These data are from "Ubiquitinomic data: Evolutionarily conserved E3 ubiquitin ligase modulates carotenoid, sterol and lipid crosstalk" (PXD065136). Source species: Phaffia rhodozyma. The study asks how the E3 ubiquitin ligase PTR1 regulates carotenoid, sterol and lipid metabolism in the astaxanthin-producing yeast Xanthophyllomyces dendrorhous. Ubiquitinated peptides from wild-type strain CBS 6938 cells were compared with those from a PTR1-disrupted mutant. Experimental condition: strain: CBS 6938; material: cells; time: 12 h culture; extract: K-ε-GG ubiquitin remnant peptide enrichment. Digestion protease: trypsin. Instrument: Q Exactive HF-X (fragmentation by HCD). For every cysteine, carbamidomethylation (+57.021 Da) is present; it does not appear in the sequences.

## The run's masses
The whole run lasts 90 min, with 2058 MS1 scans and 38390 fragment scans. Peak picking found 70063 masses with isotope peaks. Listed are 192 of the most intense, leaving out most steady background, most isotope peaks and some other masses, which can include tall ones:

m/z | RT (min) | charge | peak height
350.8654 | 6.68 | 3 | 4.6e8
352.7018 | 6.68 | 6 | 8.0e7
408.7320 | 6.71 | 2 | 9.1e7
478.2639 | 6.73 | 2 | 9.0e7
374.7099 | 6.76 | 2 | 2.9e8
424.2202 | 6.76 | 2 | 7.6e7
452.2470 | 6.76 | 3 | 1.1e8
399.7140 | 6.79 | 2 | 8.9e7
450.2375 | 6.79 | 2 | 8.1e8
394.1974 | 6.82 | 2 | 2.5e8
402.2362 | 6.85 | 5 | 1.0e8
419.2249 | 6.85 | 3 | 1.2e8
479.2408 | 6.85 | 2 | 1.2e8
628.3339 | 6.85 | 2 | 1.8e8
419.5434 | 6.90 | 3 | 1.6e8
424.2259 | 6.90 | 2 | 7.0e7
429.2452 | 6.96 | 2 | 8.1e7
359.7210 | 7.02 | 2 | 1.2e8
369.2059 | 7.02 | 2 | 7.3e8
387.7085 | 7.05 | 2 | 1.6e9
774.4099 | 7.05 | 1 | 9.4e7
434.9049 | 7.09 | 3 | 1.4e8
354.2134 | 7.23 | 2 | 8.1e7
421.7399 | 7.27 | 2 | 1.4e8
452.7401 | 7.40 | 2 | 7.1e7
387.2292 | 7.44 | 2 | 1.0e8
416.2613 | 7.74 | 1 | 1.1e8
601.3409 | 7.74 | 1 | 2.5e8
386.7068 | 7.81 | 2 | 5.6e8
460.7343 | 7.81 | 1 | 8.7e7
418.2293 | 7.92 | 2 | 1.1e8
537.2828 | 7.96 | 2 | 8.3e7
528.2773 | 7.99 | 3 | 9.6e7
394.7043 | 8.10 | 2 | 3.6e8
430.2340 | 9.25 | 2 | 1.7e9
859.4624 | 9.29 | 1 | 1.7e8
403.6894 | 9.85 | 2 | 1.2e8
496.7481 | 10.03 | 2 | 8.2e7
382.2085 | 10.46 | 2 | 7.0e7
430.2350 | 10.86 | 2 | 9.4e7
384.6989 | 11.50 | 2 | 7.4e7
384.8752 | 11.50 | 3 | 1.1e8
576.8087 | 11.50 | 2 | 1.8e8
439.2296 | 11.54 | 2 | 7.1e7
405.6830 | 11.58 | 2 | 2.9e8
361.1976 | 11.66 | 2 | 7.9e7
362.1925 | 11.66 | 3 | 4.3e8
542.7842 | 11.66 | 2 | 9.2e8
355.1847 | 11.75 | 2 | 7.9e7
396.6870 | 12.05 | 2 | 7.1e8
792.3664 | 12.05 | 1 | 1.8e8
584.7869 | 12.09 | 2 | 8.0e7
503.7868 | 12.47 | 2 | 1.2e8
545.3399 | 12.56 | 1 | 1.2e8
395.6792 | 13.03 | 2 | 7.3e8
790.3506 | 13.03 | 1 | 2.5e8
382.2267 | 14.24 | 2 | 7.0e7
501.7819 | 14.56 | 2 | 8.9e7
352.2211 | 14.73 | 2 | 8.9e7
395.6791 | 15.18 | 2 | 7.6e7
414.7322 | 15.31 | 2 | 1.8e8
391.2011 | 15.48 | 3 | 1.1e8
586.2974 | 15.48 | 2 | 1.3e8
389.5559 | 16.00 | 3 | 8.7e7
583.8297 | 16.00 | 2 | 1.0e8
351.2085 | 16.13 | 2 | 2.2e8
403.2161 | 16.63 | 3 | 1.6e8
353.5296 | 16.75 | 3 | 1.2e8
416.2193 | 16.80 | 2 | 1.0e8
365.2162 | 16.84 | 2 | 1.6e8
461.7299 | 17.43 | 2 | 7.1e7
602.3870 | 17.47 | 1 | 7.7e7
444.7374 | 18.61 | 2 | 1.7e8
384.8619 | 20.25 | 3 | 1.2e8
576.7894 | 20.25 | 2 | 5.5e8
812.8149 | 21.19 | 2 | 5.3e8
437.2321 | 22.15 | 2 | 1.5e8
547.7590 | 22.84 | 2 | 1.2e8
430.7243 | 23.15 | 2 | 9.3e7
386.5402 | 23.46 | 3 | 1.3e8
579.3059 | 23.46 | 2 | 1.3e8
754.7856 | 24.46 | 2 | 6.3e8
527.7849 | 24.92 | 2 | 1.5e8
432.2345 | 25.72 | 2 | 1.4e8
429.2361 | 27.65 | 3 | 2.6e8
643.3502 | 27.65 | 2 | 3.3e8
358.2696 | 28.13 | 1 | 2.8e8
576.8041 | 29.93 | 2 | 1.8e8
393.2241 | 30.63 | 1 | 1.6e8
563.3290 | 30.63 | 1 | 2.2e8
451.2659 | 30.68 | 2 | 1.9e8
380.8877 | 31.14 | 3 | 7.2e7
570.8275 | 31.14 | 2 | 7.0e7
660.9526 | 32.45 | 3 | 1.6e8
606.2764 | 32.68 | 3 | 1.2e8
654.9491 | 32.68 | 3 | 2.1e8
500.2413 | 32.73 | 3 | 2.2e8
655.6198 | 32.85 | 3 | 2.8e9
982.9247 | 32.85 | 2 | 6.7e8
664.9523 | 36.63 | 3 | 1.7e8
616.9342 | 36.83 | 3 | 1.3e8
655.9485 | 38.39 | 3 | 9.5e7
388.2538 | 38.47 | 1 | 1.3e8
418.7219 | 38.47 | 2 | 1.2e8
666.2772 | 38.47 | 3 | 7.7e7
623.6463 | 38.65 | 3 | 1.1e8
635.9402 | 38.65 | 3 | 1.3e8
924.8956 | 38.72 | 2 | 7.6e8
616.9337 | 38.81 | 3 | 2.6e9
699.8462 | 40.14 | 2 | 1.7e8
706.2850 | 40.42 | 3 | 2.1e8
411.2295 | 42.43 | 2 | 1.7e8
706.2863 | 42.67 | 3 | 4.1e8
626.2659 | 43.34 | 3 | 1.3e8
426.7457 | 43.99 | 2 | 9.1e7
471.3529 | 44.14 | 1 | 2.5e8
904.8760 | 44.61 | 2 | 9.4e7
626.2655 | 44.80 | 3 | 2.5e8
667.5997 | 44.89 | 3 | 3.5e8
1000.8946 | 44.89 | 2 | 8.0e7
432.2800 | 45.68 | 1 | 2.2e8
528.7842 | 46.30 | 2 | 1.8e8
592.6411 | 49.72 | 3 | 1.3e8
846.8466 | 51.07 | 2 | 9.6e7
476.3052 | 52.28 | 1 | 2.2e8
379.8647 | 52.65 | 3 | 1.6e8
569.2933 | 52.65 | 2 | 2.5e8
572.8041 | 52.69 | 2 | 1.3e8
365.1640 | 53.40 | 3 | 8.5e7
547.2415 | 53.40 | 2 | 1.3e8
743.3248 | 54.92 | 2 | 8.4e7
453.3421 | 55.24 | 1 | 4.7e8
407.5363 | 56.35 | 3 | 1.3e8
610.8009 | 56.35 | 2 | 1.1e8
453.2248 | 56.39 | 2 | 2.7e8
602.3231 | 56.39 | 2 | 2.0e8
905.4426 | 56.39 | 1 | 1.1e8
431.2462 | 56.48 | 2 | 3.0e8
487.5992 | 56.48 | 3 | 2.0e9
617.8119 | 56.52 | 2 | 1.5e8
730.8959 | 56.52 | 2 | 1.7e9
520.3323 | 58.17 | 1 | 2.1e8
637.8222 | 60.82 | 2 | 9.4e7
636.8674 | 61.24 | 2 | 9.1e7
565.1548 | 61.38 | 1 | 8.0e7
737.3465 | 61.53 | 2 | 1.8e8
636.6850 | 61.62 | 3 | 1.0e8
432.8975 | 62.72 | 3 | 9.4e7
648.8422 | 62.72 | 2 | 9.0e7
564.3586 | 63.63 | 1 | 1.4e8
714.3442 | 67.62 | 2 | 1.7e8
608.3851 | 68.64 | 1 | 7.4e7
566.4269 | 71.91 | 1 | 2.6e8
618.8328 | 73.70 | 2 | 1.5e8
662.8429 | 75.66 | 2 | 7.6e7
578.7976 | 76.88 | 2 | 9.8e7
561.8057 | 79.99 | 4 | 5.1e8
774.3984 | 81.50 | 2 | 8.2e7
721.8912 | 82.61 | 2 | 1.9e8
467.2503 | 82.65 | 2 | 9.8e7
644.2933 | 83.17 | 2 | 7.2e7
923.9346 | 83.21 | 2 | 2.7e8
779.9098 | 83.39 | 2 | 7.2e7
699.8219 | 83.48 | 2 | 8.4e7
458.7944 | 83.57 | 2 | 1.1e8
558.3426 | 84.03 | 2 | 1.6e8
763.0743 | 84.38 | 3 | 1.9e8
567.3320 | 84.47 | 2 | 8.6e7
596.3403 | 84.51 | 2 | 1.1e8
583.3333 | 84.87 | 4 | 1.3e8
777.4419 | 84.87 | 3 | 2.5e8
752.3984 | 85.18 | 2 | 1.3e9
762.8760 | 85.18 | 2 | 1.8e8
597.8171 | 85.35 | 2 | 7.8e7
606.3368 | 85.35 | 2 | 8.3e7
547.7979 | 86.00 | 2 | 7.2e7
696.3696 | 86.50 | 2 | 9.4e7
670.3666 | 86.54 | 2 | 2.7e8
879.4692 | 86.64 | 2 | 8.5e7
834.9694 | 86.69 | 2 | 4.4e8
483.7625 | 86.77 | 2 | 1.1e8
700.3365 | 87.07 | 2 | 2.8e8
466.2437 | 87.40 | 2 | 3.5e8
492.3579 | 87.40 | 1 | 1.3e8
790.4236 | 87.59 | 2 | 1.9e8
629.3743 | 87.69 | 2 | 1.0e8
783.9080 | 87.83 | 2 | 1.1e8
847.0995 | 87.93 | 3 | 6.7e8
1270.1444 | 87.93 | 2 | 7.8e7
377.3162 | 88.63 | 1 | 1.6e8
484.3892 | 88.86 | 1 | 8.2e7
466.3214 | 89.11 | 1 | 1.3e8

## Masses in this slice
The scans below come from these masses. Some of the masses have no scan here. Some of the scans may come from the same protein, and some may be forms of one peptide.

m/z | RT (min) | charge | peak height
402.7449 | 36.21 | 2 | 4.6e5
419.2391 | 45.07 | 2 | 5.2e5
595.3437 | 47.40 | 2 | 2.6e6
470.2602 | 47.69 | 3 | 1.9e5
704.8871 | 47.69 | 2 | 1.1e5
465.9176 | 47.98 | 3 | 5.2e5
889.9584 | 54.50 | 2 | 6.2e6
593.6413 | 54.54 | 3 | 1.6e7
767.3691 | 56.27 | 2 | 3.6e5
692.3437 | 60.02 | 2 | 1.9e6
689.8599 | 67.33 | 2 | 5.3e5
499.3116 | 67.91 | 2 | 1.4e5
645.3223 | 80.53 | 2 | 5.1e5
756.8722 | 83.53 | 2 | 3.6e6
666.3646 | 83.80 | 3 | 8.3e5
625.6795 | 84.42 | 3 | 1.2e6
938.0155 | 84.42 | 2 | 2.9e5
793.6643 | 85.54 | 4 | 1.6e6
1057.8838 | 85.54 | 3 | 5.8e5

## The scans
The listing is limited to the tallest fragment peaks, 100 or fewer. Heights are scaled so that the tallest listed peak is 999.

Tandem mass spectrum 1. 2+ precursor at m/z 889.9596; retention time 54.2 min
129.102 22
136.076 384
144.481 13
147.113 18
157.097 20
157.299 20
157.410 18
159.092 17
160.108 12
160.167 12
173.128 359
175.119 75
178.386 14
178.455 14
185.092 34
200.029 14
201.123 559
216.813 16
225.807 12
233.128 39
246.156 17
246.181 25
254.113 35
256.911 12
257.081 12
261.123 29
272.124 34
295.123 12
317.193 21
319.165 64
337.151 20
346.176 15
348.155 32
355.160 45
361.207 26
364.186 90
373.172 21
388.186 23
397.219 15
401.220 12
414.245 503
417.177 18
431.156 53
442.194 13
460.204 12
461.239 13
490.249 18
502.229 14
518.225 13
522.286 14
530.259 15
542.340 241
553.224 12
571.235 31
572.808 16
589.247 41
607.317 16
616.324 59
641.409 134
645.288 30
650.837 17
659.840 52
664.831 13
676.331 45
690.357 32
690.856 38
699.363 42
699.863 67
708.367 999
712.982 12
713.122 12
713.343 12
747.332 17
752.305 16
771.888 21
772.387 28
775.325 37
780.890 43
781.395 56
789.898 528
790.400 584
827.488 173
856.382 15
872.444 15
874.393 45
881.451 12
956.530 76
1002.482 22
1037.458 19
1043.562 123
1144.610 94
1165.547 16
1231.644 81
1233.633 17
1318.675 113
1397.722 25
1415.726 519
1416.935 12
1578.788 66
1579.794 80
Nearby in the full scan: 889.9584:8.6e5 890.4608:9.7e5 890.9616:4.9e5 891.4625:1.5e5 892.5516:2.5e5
Proposed sequence: TVYPSSTSEWVKPAAR [very high]
From: Eukaryotic translation initiation factor 3 subunit K (A0A0F7ST64, Phaffia rhodozyma)
Fragment matches: 175.119 y1 +R, 246.156 y2 +A, 317.193 y3 +A, 414.245 y4 +P, 542.340 y5 +K, 641.409 y6 +V, 827.488 y7 +W, 956.530 y8 +E, 1043.562 y9 +S, 522.286 y9++, 1144.610 y10 +T, 572.808 y10++, 1231.644 y11 +S, 616.324 y11++, 1318.675 y12 +S, 659.840 y12++, 1415.726 y13 +P, 708.367 y13++, 1578.788 y14 +Y, 789.898 y14++, 201.123 b2 +TV, 364.186 b3 +Y, 461.239 b4 +P, 397.219 y4-NH3, 607.317 y11-H2O++, 650.837 y12-H2O++, 1397.722 y13-H2O, 699.363 y13-H2O++, 780.890 y14-H2O++, 346.176 b3-H2O, 530.259 b5-H2O, 173.128 a2, 881.451 precursor-NH3++, 157.097 internal PS-CO, 185.092 internal PS, 233.128 internal YP-CO, 254.113 internal PSS-H2O, 261.123 internal YP, 272.124 internal PSS, 348.155 internal YPS, 373.172 internal PSST, 460.204 internal PSSTS, 502.229 internal SEWV, 589.247 internal PSSTSE, 136.076 imm Y, 159.092 imm W, 699.863 y13-H2O++ isotope, 781.395 y14-H2O++ isotope, 790.400 y14++ isotope, 1579.794 y14 isotope

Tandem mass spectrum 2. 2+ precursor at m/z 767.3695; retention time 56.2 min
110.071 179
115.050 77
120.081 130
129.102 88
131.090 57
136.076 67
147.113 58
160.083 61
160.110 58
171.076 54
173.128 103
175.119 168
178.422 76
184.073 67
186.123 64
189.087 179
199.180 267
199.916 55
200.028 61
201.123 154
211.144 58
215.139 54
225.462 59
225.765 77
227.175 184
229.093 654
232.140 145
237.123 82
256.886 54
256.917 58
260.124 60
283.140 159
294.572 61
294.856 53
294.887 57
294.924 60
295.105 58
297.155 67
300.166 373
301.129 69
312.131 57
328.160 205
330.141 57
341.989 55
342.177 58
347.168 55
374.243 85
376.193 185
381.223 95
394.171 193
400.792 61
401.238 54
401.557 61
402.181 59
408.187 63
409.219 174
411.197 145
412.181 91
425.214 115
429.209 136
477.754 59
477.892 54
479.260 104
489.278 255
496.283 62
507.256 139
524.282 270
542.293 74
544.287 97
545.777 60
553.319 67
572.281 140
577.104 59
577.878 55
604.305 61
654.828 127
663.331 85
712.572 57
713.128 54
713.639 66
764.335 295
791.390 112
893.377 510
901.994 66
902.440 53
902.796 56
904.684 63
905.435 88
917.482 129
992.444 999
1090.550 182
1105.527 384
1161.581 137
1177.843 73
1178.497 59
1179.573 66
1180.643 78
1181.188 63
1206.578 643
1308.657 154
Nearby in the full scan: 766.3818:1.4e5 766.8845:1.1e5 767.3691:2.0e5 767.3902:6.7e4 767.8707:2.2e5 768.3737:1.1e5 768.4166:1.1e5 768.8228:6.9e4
Proposed sequence: GGNVTIVECDISNR [very high]
From: NADP-dependent dehydrogenase (ydfG, A0A1I9Q720, Phaffia rhodozyma)
Fragment matches: 175.119 y1 +R, 376.193 y3 +SN, 489.278 y4 +I, 604.305 y5 +D, 764.335 y6 +C, 893.377 y7 +E, 992.444 y8 +V, 1105.527 y9 +I, 1206.578 y10 +T, 115.050 b2 +GG, 229.093 b3 +N, 328.160 b4 +V, 429.209 b5 +T, 542.293 b6 +I, 411.197 b5-H2O, 412.181 b5-NH3, 524.282 b6-H2O, 300.166 a4, 173.128 internal VT-CO, 201.123 internal VT, 215.139 internal TI

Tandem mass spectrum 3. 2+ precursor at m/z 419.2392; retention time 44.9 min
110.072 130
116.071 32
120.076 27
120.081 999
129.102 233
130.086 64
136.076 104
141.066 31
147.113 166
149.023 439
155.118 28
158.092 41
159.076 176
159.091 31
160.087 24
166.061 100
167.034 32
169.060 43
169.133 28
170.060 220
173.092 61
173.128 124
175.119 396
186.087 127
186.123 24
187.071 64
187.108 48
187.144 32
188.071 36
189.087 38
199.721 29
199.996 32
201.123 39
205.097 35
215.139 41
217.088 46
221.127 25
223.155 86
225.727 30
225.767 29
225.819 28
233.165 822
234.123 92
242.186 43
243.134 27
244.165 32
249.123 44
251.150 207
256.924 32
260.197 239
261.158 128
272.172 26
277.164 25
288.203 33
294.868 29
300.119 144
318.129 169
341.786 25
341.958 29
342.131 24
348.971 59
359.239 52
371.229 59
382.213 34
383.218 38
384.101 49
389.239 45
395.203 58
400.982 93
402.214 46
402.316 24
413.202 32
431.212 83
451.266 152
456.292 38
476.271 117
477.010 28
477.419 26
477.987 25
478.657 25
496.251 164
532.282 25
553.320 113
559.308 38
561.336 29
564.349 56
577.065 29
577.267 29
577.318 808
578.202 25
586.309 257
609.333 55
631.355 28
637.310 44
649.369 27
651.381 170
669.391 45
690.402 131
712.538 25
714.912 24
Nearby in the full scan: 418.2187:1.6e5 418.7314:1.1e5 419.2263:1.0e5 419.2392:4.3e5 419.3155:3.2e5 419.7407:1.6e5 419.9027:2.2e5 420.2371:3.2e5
Proposed sequence: FITSELK [very high]
From: Eukaryotic translation initiation factor 3 subunit K (A0A0F7ST64, Phaffia rhodozyma)
Fragment matches: 147.113 y1 +K, 260.197 y2 +L, 389.239 y3 +E, 476.271 y4 +S, 577.318 y5 +T, 690.402 y6 +I, 261.158 b2 +FI, 129.102 y1-H2O, 130.086 y1-NH3, 242.186 y2-H2O, 371.229 y3-H2O, 559.308 y5-H2O, 233.165 a2, 300.119 internal TSE-H2O, 318.129 internal TSE, 431.212 internal ITSE, 120.081 imm F

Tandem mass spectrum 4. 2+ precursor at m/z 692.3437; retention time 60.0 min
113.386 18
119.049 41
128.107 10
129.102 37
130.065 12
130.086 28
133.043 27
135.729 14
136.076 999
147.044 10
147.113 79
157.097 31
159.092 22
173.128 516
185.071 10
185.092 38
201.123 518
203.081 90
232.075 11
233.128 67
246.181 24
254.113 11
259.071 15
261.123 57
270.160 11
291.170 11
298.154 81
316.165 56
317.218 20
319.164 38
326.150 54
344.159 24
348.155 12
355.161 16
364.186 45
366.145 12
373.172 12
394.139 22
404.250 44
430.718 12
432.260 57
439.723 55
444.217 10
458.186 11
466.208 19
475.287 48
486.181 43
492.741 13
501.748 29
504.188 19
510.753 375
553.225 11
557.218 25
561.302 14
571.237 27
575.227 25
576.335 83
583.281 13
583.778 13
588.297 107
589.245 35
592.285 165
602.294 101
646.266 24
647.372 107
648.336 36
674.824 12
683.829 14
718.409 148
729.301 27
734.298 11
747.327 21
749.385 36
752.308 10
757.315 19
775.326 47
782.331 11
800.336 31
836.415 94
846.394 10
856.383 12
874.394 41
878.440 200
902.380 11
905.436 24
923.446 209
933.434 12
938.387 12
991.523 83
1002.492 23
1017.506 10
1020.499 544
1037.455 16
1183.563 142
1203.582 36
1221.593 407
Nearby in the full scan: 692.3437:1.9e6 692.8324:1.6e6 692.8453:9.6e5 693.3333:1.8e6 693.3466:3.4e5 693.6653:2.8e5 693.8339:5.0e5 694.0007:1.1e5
Relative to scan 1, the neutral mass is about 395.23 Da lighter. Recurring here: that scan's b2 and b3. Shifted by that mass: that scan's y5 to 147.113 (y1 here), y6 to 246.181 (y2 here), y7 to 432.260 (y3 here), y8 to 561.302 (y4 here), y9 to 648.336 (y5 here).
Proposed sequence: TVYPSSTSEWVK [very high]
From: Eukaryotic translation initiation factor 3 subunit K (A0A0F7ST64, Phaffia rhodozyma)
Fragment matches: 147.113 y1 +K, 246.181 y2 +V, 432.260 y3 +W, 561.302 y4 +E, 648.336 y5 +S, 749.385 y6 +T, 836.415 y7 +S, 923.446 y8 +S, 1020.499 y9 +P, 510.753 y9++, 1183.563 y10 +Y, 592.285 y10++, 201.123 b2 +TV, 364.186 b3 +Y, 129.102 y1-H2O, 130.086 y1-NH3, 905.436 y8-H2O, 1002.492 y9-H2O, 501.748 y9-H2O++, 583.281 y10-H2O++, 173.128 a2, 683.829 precursor-NH3++, 157.097 internal PS-CO, 185.092 internal PS, 233.128 internal YP-CO, 261.123 internal YP, 348.155 internal YPS, 373.172 internal PSST, 589.245 internal PSSTSE, 136.076 imm Y, 159.092 imm W, 583.778 y10-H2O++ isotope

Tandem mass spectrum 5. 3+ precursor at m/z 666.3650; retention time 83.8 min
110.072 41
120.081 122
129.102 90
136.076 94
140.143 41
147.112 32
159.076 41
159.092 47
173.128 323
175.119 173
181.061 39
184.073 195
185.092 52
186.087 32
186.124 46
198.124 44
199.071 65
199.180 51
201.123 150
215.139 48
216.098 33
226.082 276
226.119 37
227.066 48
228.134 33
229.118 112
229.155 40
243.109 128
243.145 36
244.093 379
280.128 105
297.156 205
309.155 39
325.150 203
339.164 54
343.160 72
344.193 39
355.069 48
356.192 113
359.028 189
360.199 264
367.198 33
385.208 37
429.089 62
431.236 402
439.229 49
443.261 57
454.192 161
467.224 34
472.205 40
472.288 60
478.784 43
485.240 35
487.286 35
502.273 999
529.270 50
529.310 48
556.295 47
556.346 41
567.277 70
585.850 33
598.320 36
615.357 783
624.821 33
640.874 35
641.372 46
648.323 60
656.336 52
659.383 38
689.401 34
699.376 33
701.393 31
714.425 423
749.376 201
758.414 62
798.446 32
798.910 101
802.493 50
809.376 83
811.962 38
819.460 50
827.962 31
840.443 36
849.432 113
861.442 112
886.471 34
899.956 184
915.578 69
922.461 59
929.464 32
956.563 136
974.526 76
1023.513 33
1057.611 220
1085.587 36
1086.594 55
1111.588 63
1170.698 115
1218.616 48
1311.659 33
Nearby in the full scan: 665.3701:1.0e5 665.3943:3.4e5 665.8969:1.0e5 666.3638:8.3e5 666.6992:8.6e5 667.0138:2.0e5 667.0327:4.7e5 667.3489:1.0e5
Proposed sequence: ENVELNQLTK(+114.04)VIAAGQR [very high]
From: Eukaryotic translation initiation factor 3 subunit K (A0A0F7ST64, Phaffia rhodozyma)
Fragment matches: 175.119 y1 +R, 360.199 y3 +GQ, 431.236 y4 +A, 502.273 y5 +A, 615.357 y6 +I, 714.425 y7 +V, 956.563 y8 +K(+114.04), 478.784 y8++, 1057.611 y9 +T, 529.310 y9++, 1170.698 y10 +L, 585.850 y10++, 827.962 y14++, 244.093 b2 +EN, 343.160 b3 +V, 472.205 b4 +E, 640.874 y11-H2O++, 641.372 y11-NH3++, 226.082 b2-H2O, 227.066 b2-NH3, 325.150 b3-H2O, 454.192 b4-H2O, 567.277 b5-H2O, 809.376 b7-H2O, 922.461 b8-H2O, 1023.513 b9-H2O, 216.098 a2, 186.087 internal GQ, 201.123 internal VE-CO, 215.139 internal LT, 228.134 internal LN, 229.118 internal VE, 243.109 internal NQ, 344.193 internal TK(+114.04), 356.192 internal LNQ, 443.261 internal TK(+114.04)V, 556.346 internal LTK(+114.04)V

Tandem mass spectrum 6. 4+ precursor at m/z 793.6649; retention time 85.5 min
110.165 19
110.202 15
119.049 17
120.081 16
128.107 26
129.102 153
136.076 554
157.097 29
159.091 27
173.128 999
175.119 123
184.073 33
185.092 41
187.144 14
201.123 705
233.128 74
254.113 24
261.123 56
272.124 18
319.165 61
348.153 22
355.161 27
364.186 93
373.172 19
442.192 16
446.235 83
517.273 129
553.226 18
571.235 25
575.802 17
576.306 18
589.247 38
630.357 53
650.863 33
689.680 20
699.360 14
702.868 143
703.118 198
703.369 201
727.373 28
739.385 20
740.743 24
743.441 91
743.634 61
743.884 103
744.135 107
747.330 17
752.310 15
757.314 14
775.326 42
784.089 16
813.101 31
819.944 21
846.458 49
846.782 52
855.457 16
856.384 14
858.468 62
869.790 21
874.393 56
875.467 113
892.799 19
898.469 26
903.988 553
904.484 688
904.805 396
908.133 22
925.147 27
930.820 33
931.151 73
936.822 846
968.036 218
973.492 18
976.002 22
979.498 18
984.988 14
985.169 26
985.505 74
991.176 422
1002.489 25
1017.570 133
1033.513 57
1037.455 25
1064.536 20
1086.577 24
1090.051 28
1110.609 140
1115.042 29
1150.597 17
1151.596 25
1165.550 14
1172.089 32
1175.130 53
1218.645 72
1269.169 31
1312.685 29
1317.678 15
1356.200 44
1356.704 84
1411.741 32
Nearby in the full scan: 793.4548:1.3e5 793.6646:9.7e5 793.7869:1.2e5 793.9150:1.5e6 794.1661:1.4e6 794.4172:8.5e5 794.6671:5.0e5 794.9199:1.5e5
Relative to scan 1, the neutral mass is about 1392.73 Da heavier. Shared peaks include scan 1's b2, b3 and y1. Moved by the same mass, divided by the ion's charge: scan 1's y9++ to 1218.645 (y22++ here), y10++ to 1269.169 (y23++ here), y11++ to 1312.685 (y24++ here), y12++ to 1356.200 (y25++ here).
Proposed sequence: TVYPSSTSEWVKPAARPVEIDDLIAGVDR [very high]
From: Eukaryotic translation initiation factor 3 subunit K (A0A0F7ST64, Phaffia rhodozyma)
Fragment matches: 175.119 y1 +R, 446.235 y4 +GVD, 517.273 y5 +A, 630.357 y6 +I, 743.441 y7 +L, 858.468 y8 +D, 973.492 y9 +D, 1086.577 y10 +I, 1411.741 y13 +PVE, 819.944 y15++ +AR, 855.457 y16++ +A, 903.988 y17++ +P, 968.036 y18++ +K, 1017.570 y19++ +V, 1110.609 y20++ +W, 740.743 y20+++, 1175.130 y21++ +E, 1218.645 y22++ +S, 1269.169 y23++ +T, 1312.685 y24++ +S, 875.467 y24+++, 1356.200 y25++ +S, 936.822 y26+++ +P, 702.868 y26++++, 991.176 y27+++ +Y, 743.634 y27++++, 201.123 b2 +TV, 364.186 b3 +Y, 173.128 a2, 129.102 internal GV-CO, 157.097 internal GV, 185.092 internal PS, 233.128 internal YP-CO, 254.113 internal PSS-H2O, 261.123 internal YP, 272.124 internal PSS, 348.153 internal YPS, 373.172 internal PSST, 589.247 internal PSSTSE, 136.076 imm Y, 159.091 imm W, 703.118 y26++++ isotope, 703.369 y26++++ 2nd isotope, 743.884 y27++++ isotope, 744.135 y27++++ 2nd isotope, 904.484 y17++ isotope, 1356.704 y25++ isotope

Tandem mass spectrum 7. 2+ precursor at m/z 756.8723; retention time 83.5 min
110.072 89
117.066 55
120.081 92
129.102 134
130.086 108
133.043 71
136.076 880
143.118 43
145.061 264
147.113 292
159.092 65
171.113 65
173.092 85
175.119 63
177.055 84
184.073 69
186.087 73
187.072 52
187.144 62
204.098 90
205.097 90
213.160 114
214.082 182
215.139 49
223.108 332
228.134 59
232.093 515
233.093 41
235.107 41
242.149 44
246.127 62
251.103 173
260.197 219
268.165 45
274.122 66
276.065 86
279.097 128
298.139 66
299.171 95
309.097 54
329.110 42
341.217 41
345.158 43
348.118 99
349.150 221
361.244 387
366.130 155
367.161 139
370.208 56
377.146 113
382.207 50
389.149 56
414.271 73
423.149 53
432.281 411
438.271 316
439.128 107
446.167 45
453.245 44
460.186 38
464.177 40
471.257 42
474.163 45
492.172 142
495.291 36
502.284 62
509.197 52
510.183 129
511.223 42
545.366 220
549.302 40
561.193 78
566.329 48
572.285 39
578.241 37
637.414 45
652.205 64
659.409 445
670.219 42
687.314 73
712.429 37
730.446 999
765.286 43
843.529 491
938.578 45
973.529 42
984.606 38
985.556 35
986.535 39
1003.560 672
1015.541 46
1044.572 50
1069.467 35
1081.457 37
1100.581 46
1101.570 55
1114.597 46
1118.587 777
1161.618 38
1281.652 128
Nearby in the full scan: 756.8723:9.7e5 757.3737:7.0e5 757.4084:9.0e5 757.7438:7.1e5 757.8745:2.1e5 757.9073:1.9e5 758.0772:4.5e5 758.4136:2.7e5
Proposed sequence: SGSYDCLANLATLK [very high]
From: Eukaryotic translation initiation factor 3 subunit K (A0A0F7ST64, Phaffia rhodozyma)
Fragment matches: 147.113 y1 +K, 260.197 y2 +L, 361.244 y3 +T, 432.281 y4 +A, 545.366 y5 +L, 659.409 y6 +N, 730.446 y7 +A, 843.529 y8 +L, 1003.560 y9 +C, 502.284 y9++, 1118.587 y10 +D, 1281.652 y11 +Y, 145.061 b2 +SG, 232.093 b3 +S, 510.183 b5 +YD, 670.219 b6 +C, 1081.457 b10, 129.102 y1-H2O, 130.086 y1-NH3, 414.271 y4-H2O, 712.429 y7-H2O, 985.556 y9-H2O, 986.535 y9-NH3, 1100.581 y10-H2O, 1101.570 y10-NH3, 214.082 b3-H2O, 377.146 b4-H2O, 492.172 b5-H2O, 652.205 b6-H2O, 765.286 b7-H2O, 117.066 a2, 204.098 a3, 173.092 internal AT, 186.087 internal AN, 187.144 internal TL-CO, 215.139 internal TL, 223.108 internal SY-CO, 228.134 internal NL, 233.093 internal SY-H2O, 246.127 internal CL-CO, 251.103 internal SY, 274.122 internal CL, 276.065 internal DC, 279.097 internal YD, 299.171 internal LAN, 345.158 internal CLA, 348.118 internal SYD-H2O, 366.130 internal SYD, 370.208 internal ANLA, 389.149 internal DCL, 423.149 internal GSYD, 439.128 internal YDC, 460.186 internal DCLA, 133.043 imm C(cam), 136.076 imm Y

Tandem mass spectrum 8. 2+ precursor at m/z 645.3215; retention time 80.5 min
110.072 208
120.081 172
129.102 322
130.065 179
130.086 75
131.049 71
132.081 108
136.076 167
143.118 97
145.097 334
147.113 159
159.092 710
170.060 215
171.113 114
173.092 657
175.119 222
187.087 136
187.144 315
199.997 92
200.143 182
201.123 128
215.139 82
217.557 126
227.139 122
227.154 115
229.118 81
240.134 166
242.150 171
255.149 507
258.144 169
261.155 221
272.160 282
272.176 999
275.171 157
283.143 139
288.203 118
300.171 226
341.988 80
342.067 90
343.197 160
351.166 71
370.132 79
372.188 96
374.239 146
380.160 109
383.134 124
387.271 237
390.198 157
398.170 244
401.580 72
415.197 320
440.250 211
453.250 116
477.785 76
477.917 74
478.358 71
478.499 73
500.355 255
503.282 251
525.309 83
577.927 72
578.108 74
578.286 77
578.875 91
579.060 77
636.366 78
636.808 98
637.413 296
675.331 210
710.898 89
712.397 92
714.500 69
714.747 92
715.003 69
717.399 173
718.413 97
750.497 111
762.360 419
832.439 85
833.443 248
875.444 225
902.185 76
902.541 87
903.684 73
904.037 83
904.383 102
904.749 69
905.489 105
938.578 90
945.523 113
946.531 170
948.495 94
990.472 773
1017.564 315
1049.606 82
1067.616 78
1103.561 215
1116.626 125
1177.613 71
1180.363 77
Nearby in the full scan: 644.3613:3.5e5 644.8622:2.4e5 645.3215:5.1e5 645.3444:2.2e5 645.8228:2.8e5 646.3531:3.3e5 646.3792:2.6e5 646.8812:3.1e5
Proposed sequence: WLDLSGDELNK [very high]
From: Eukaryotic translation initiation factor 3 subunit K (A0A0F7ST64, Phaffia rhodozyma)
Fragment matches: 147.113 y1 +K, 261.155 y2 +N, 374.239 y3 +L, 503.282 y4 +E, 675.331 y6 +GD, 762.360 y7 +S, 875.444 y8 +L, 990.472 y9 +D, 1103.561 y10 +L, 300.171 b2 +WL, 415.197 b3 +D, 129.102 y1-H2O, 130.086 y1-NH3, 272.176 a2, 636.808 precursor-NH3++, 240.134 internal LSG-H2O, 258.144 internal LSG, 159.092 imm W

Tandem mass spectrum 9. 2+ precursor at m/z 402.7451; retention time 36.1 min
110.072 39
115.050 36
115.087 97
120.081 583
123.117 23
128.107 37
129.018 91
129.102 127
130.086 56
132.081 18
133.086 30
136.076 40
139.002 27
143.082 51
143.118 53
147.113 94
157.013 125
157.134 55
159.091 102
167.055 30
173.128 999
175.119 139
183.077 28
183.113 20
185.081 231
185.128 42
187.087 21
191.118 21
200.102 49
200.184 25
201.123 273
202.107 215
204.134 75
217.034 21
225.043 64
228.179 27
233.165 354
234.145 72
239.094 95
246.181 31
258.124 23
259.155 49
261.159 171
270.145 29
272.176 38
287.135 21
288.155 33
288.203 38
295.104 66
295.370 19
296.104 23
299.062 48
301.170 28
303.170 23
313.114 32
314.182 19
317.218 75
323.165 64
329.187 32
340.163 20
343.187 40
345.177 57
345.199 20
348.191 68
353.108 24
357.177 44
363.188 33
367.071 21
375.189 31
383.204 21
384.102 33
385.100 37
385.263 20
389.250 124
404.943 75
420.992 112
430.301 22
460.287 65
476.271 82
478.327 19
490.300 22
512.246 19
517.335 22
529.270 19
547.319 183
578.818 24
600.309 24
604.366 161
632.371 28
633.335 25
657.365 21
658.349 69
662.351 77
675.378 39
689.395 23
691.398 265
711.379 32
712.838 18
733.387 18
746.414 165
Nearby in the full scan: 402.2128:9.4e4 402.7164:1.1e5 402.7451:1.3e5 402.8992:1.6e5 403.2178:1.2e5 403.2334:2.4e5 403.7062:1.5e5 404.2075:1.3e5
Proposed sequence: ISSSLLGK [very high]
From: Eukaryotic translation initiation factor 3 subunit K (A0A0F7ST64, Phaffia rhodozyma)
Fragment matches: 147.113 y1 +K, 204.134 y2 +G, 317.218 y3 +L, 430.301 y4 +L, 517.335 y5 +S, 604.366 y6 +S, 691.398 y7 +S, 201.123 b2 +IS, 288.155 b3 +S, 375.189 b4 +S, 129.102 y1-H2O, 130.086 y1-NH3, 183.113 b2-H2O, 270.145 b3-H2O, 357.177 b4-H2O, 173.128 a2
Looks chimeric with: AAWLESK [z=2] - 143.082 b2, 234.145 y2, 363.188 y3, 476.271 y4, 662.351 y5, 733.387 y6

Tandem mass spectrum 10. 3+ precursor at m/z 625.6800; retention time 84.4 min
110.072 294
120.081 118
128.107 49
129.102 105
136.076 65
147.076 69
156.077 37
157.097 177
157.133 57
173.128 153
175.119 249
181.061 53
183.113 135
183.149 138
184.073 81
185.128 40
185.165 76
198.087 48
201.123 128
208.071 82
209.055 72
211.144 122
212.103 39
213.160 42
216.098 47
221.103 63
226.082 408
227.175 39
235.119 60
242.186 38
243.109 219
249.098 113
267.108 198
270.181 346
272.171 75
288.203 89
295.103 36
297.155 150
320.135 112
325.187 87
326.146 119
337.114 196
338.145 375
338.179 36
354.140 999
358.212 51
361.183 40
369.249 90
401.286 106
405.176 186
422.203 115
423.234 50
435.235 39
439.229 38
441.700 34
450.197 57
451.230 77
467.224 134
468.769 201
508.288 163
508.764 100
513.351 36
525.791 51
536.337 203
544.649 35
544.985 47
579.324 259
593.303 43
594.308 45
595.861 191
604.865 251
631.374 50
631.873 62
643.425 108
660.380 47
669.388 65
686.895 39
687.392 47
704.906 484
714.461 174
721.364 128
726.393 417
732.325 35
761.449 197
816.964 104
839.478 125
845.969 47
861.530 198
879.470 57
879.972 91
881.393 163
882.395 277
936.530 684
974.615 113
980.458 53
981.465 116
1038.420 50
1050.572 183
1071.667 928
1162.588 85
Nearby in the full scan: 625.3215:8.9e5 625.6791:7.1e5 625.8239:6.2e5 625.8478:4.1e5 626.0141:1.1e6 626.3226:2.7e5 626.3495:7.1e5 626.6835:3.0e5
Proposed sequence: (-17.03)-QNQLAEHPLFAK(+114.04)LIR [very high]
From: Eukaryotic translation initiation factor 3 subunit K (A0A0F7ST64, Phaffia rhodozyma)
Fragment matches: 175.119 y1 +R, 288.203 y2 +I, 401.286 y3 +L, 643.425 y4 +K(+114.04), 714.461 y5 +A, 861.530 y6 +F, 974.615 y7 +L, 1071.667 y8 +P, 536.337 y8++, 604.865 y9++ +H, 669.388 y10++ +E, 704.906 y11++ +A, 761.449 y12++ +L, 226.082 b2 +(-17.03)-QN, 354.140 b3 +Q, 467.224 b4 +L, 660.380 y10-H2O++, 816.964 y13-NH3++, 208.071 b2-H2O, 209.055 b2-NH3, 337.114 b3-NH3, 450.197 b4-NH3, 198.087 a2, 326.146 a3, 439.229 a4, 157.133 internal LA-CO, 183.149 internal PL-CO, 185.128 internal LA, 211.144 internal PL, 227.175 internal LI, 235.119 internal HP, 243.109 internal NQ, 249.098 internal EH-H2O, 267.108 internal EH, 320.135 internal AEH-H2O, 338.145 internal AEH, 358.212 internal PLF, 451.230 internal LAEH, 110.072 imm H, 120.081 imm F

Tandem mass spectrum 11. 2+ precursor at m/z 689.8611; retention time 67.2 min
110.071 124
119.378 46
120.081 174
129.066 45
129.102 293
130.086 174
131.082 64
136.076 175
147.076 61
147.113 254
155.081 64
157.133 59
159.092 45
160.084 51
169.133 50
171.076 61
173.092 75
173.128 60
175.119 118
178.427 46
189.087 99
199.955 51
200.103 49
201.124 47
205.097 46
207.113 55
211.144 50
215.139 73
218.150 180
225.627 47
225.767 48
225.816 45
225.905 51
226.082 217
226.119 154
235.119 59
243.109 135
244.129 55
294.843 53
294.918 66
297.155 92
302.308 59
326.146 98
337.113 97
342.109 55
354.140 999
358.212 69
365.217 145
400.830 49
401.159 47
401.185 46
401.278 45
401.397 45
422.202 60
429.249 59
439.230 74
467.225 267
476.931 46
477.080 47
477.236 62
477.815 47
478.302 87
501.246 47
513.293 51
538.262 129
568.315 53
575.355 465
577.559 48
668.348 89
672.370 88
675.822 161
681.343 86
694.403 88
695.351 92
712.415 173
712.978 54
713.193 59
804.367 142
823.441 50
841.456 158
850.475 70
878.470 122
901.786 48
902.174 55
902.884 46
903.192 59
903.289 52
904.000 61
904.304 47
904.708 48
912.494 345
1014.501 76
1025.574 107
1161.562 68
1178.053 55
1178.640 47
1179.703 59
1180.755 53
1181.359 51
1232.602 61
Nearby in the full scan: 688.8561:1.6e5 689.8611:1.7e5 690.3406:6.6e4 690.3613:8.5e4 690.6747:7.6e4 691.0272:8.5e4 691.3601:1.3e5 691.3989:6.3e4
Compared with scan 10, the neutral mass is about 496.31 Da lighter. The peaks in common include that scan's b2, b3 and b4. Moved by the same mass: that scan's y4 to 147.113 (y1 here), y5 to 218.150 (y2 here), y6 to 365.217 (y3 here), y7 to 478.302 (y4 here), y8 to 575.355 (y5 here).
Proposed sequence: (-17.03)-QNQLAEHPLFAK [very high]
From: Eukaryotic translation initiation factor 3 subunit K (A0A0F7ST64, Phaffia rhodozyma)
Fragment matches: 147.113 y1 +K, 218.150 y2 +A, 365.217 y3 +F, 478.302 y4 +L, 575.355 y5 +P, 712.415 y6 +H, 841.456 y7 +E, 912.494 y8 +A, 1025.574 y9 +L, 513.293 y9++, 226.082 b2 +(-17.03)-QN, 354.140 b3 +Q, 467.225 b4 +L, 538.262 b5 +A, 804.367 b7 +EH, 1014.501 b9 +PL, 1161.562 b10 +F, 1232.602 b11 +A, 129.102 y1-H2O, 130.086 y1-NH3, 201.124 y2-NH3, 823.441 y7-H2O, 568.315 y10-H2O++, 337.113 b3-NH3, 326.146 a3, 439.230 a4, 681.343 precursor-NH3++, 211.144 internal PL, 235.119 internal HP, 243.109 internal NQ, 358.212 internal PLF, 429.249 internal PLFA, 110.071 imm H, 120.081 imm F

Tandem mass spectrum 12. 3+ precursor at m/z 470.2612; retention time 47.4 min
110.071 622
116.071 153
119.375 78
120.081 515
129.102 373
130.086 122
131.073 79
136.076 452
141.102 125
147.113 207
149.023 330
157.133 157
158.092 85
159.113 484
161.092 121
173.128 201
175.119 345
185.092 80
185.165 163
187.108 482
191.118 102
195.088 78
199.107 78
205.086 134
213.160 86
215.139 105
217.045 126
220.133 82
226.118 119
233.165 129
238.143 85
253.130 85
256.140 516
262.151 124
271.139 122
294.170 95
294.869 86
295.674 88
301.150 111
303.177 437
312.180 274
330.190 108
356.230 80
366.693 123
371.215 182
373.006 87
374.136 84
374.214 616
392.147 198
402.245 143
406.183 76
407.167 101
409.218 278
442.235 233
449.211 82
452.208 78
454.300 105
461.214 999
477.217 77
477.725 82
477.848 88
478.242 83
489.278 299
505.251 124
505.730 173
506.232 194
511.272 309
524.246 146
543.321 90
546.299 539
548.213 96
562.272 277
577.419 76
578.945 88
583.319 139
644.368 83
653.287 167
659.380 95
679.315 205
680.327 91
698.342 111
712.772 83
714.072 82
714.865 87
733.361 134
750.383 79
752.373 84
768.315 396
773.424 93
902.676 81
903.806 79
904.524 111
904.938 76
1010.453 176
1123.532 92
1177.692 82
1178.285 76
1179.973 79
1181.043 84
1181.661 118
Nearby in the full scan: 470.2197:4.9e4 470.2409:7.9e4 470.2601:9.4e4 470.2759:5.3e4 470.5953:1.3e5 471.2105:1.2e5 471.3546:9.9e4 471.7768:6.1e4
Proposed sequence: QTGHVINLGSVAGR [very high]
From: NADP-dependent dehydrogenase (ydfG, A0A1I9Q720, Phaffia rhodozyma)
Fragment matches: 175.119 y1 +R, 303.177 y3 +AG, 402.245 y4 +V, 489.278 y5 +S, 546.299 y6 +G, 659.380 y7 +L, 330.190 y7++, 773.424 y8 +N, 750.383 b7, 158.092 y1-NH3, 406.183 b4-H2O, 407.167 b4-NH3, 505.251 b5-H2O, 506.232 b5-NH3, 253.130 b5-H2O++, 733.361 b7-NH3, 366.693 b7-H2O++, 110.071 imm H

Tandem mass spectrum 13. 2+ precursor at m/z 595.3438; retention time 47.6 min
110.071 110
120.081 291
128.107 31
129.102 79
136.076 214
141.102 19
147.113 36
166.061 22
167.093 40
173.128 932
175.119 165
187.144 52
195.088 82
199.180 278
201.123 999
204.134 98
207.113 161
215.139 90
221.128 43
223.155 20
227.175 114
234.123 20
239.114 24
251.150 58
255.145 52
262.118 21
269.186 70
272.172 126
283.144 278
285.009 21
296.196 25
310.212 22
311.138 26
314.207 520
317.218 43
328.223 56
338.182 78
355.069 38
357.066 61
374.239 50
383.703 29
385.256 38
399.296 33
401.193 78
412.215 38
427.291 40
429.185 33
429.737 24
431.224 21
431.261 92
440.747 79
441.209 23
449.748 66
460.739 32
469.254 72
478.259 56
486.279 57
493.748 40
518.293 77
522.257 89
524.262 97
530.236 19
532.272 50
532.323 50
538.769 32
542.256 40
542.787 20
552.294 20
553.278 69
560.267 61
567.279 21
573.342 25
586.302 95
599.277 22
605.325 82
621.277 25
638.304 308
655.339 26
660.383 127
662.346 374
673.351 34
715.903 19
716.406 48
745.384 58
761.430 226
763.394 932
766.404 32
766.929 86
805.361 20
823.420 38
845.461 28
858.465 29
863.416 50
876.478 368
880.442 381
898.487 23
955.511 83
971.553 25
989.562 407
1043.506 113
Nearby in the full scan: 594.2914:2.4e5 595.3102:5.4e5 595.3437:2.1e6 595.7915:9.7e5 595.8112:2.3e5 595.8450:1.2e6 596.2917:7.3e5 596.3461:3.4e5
Proposed sequence: TVLITGSSGGIGK [very high]
From: NADP-dependent dehydrogenase (ydfG, A0A1I9Q720, Phaffia rhodozyma)
Fragment matches: 147.113 y1 +K, 204.134 y2 +G, 317.218 y3 +I, 374.239 y4 +G, 431.261 y5 +G, 518.293 y6 +S, 605.325 y7 +S, 662.346 y8 +G, 763.394 y9 +T, 876.478 y10 +I, 989.562 y11 +L, 201.123 b2 +TV, 314.207 b3 +L, 427.291 b4 +I, 129.102 y1-H2O, 745.384 y9-H2O, 858.465 y10-H2O, 429.737 y10-H2O++, 971.553 y11-H2O, 486.279 y11-H2O++, 296.196 b3-H2O, 173.128 a2, 399.296 a4, 187.144 internal IT-CO, 199.180 internal LI-CO, 215.139 internal IT, 227.175 internal LI, 310.212 internal LIT-H2O, 328.223 internal LIT
Looks chimeric with: SFGHTQFIPR [z=2] - 175.119 y1, 272.172 y2, 385.256 y3, 429.185 b4, 530.236 b5, 532.323 y4, 660.383 y5, 761.430 y6, 805.361 b7, 898.487 y7, 955.511 y8

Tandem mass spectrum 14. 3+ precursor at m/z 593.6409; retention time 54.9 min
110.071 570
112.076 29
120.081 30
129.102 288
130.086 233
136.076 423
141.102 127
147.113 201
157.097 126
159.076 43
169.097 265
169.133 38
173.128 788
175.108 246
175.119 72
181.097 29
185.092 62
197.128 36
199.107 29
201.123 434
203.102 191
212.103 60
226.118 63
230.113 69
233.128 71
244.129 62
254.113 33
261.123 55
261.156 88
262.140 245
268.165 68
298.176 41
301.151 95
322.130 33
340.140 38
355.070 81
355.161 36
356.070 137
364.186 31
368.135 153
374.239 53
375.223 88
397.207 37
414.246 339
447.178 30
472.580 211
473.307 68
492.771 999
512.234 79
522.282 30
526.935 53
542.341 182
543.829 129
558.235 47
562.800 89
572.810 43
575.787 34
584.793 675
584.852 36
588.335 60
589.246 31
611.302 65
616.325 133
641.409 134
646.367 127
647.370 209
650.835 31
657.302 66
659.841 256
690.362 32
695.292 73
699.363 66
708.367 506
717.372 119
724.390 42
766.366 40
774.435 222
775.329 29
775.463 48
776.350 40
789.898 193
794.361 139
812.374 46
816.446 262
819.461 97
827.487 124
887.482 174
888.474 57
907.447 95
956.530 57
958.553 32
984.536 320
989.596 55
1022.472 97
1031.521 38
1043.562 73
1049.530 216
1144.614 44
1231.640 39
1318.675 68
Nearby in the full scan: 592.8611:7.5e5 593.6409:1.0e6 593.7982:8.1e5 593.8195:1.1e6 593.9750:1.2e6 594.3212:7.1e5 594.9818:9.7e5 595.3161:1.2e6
Same neutral mass as scan 1, in a different charge state. The peaks in common include scan 1's y10, y10++, y11, y11++, y12, y12++, y13++ and y14++.
Proposed sequence: TVYPSSTSEWVKPAAR [very high]
From: Eukaryotic translation initiation factor 3 subunit K (A0A0F7ST64, Phaffia rhodozyma)
Fragment matches: 175.119 y1 +R, 414.246 y4 +PAA, 542.341 y5 +K, 641.409 y6 +V, 827.487 y7 +W, 956.530 y8 +E, 1043.562 y9 +S, 522.282 y9++, 1144.614 y10 +T, 572.810 y10++, 1231.640 y11 +S, 616.325 y11++, 1318.675 y12 +S, 659.841 y12++, 708.367 y13++ +P, 472.580 y13+++, 789.898 y14++ +Y, 526.935 y14+++, 201.123 b2 +TV, 364.186 b3 +Y, 650.835 y12-H2O++, 699.363 y13-H2O++, 173.128 a2, 589.246 internal PSSTSE, 136.076 imm Y

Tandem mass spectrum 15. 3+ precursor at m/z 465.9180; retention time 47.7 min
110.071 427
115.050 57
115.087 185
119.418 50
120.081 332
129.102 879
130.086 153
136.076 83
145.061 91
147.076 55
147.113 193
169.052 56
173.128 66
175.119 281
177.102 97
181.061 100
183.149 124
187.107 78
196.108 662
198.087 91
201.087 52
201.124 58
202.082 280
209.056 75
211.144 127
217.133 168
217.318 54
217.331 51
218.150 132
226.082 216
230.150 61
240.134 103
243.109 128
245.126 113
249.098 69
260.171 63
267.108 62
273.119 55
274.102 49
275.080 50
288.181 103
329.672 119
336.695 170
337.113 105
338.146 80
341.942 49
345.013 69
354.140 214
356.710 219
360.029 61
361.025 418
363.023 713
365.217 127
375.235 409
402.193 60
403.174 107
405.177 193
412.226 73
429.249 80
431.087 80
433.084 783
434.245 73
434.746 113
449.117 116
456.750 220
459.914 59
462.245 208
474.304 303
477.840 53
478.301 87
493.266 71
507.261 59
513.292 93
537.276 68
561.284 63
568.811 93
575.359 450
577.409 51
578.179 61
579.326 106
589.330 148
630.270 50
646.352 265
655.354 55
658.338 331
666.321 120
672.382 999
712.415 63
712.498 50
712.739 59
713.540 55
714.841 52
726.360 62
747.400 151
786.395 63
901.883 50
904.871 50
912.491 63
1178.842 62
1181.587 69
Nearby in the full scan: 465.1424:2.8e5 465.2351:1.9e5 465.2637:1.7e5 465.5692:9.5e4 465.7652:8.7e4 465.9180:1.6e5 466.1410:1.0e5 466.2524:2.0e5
Against scan 11, this peptide measures about 17.02 Da heavier. Recurring here: that scan's y1, y2, y3, y4, y5, y6, y8 and y9++. Shifted by that mass: scan 11's b2 to 243.109.
Proposed sequence: QNQLAEHPLFAK [very high]
From: Eukaryotic translation initiation factor 3 subunit K (A0A0F7ST64, Phaffia rhodozyma)
Fragment matches: 147.113 y1 +K, 218.150 y2 +A, 365.217 y3 +F, 478.301 y4 +L, 575.359 y5 +P, 288.181 y5++, 712.415 y6 +H, 356.710 y6++, 912.491 y8 +AE, 456.750 y8++, 513.292 y9++ +L, 243.109 b2 +QN, 129.102 y1-H2O, 130.086 y1-NH3, 201.124 y2-NH3, 412.226 y7-H2O++, 568.811 y10-NH3++, 226.082 b2-NH3, 354.140 b3-NH3, 537.276 b5-H2O, 666.321 b6-H2O, 402.193 b7-H2O++, 507.261 b9-H2O++, 459.914 precursor-H2O+++, 338.146 internal AEH, 429.249 internal PLFA, 110.071 imm H, 120.081 imm F
Looks chimeric with: SGGAPPWMK [z=2] - 145.061 b2, 202.082 b3, 273.119 b4, 561.284 y4, 658.338 y5, 786.395 y7

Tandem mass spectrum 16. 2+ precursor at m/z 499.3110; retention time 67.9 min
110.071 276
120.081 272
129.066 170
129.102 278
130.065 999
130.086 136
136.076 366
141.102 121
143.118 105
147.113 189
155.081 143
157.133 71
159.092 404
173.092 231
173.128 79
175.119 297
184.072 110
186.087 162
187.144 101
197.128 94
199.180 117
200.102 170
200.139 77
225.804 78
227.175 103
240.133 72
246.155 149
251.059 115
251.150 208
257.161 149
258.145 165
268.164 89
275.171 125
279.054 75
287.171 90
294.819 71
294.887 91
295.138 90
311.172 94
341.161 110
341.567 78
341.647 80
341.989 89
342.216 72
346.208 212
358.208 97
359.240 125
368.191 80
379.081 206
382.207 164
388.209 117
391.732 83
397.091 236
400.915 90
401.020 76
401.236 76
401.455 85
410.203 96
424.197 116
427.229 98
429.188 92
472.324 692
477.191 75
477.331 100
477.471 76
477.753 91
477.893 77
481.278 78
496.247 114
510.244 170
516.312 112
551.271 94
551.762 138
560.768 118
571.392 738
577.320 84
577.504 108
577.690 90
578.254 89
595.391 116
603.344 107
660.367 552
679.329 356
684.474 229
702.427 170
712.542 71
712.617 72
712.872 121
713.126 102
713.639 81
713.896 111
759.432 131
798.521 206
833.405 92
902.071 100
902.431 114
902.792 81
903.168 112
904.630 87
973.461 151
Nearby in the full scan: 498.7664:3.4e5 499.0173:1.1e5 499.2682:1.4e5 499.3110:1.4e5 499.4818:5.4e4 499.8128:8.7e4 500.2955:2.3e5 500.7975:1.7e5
Proposed sequence: AGANLVLLAR [very high]
From: NADP-dependent dehydrogenase (ydfG, A0A1I9Q720, Phaffia rhodozyma)
Fragment matches: 175.119 y1 +R, 246.155 y2 +A, 359.240 y3 +L, 472.324 y4 +L, 571.392 y5 +V, 684.474 y6 +L, 798.521 y7 +N, 129.066 b2 +AG, 200.102 b3 +A, 427.229 b5 +NL, 342.216 y3-NH3, 410.203 b5-NH3

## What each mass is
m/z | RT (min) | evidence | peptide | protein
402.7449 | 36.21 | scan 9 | ISSSLLGK | Eukaryotic translation initiation factor 3 subunit K (A0A0F7ST64)
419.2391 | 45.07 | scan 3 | FITSELK | Eukaryotic translation initiation factor 3 subunit K (A0A0F7ST64)
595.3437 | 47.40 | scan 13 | TVLITGSSGGIGK | ydfG
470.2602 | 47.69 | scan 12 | QTGHVINLGSVAGR | ydfG
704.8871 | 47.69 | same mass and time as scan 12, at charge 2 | QTGHVINLGSVAGR | ydfG
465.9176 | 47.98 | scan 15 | QNQLAEHPLFAK | Eukaryotic translation initiation factor 3 subunit K (A0A0F7ST64)
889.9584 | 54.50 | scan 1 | TVYPSSTSEWVKPAAR | Eukaryotic translation initiation factor 3 subunit K (A0A0F7ST64)
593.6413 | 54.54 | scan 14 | TVYPSSTSEWVKPAAR | Eukaryotic translation initiation factor 3 subunit K (A0A0F7ST64)
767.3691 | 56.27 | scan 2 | GGNVTIVECDISNR | ydfG
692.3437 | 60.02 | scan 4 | TVYPSSTSEWVK | Eukaryotic translation initiation factor 3 subunit K (A0A0F7ST64)
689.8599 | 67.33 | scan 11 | (-17.03)-QNQLAEHPLFAK | Eukaryotic translation initiation factor 3 subunit K (A0A0F7ST64)
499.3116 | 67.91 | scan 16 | AGANLVLLAR | ydfG
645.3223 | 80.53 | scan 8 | WLDLSGDELNK | Eukaryotic translation initiation factor 3 subunit K (A0A0F7ST64)
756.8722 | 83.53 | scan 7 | SGSYDCLANLATLK | Eukaryotic translation initiation factor 3 subunit K (A0A0F7ST64)
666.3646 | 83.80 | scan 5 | ENVELNQLTK(+114.04)VIAAGQR | Eukaryotic translation initiation factor 3 subunit K (A0A0F7ST64)
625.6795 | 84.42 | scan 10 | (-17.03)-QNQLAEHPLFAK(+114.04)LIR | Eukaryotic translation initiation factor 3 subunit K (A0A0F7ST64)
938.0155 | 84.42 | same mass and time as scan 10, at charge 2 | (-17.03)-QNQLAEHPLFAK(+114.04)LIR | Eukaryotic translation initiation factor 3 subunit K (A0A0F7ST64)
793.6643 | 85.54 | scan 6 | TVYPSSTSEWVKPAARPVEIDDLIAGVDR | Eukaryotic translation initiation factor 3 subunit K (A0A0F7ST64)
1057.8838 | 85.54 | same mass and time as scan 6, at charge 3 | TVYPSSTSEWVKPAARPVEIDDLIAGVDR | Eukaryotic translation initiation factor 3 subunit K (A0A0F7ST64)

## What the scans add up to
- Scans 1, 3, 4, 5, 6, 7, 8, 9, 10, 11, 14 and 15: 10 peptides of Eukaryotic translation initiation factor 3 subunit K (A0A0F7ST64, Phaffia rhodozyma). These scans cover residues 8-36, 55-68, 163-177, 192-217 and 242-258 of its 258 residues.
- Scans 2, 12, 13 and 16: 4 peptides of NADP-dependent dehydrogenase (ydfG, A0A1I9Q720, Phaffia rhodozyma). These scans cover residues 194-206, 215-224, 248-261 and 330-343 of its 451 residues.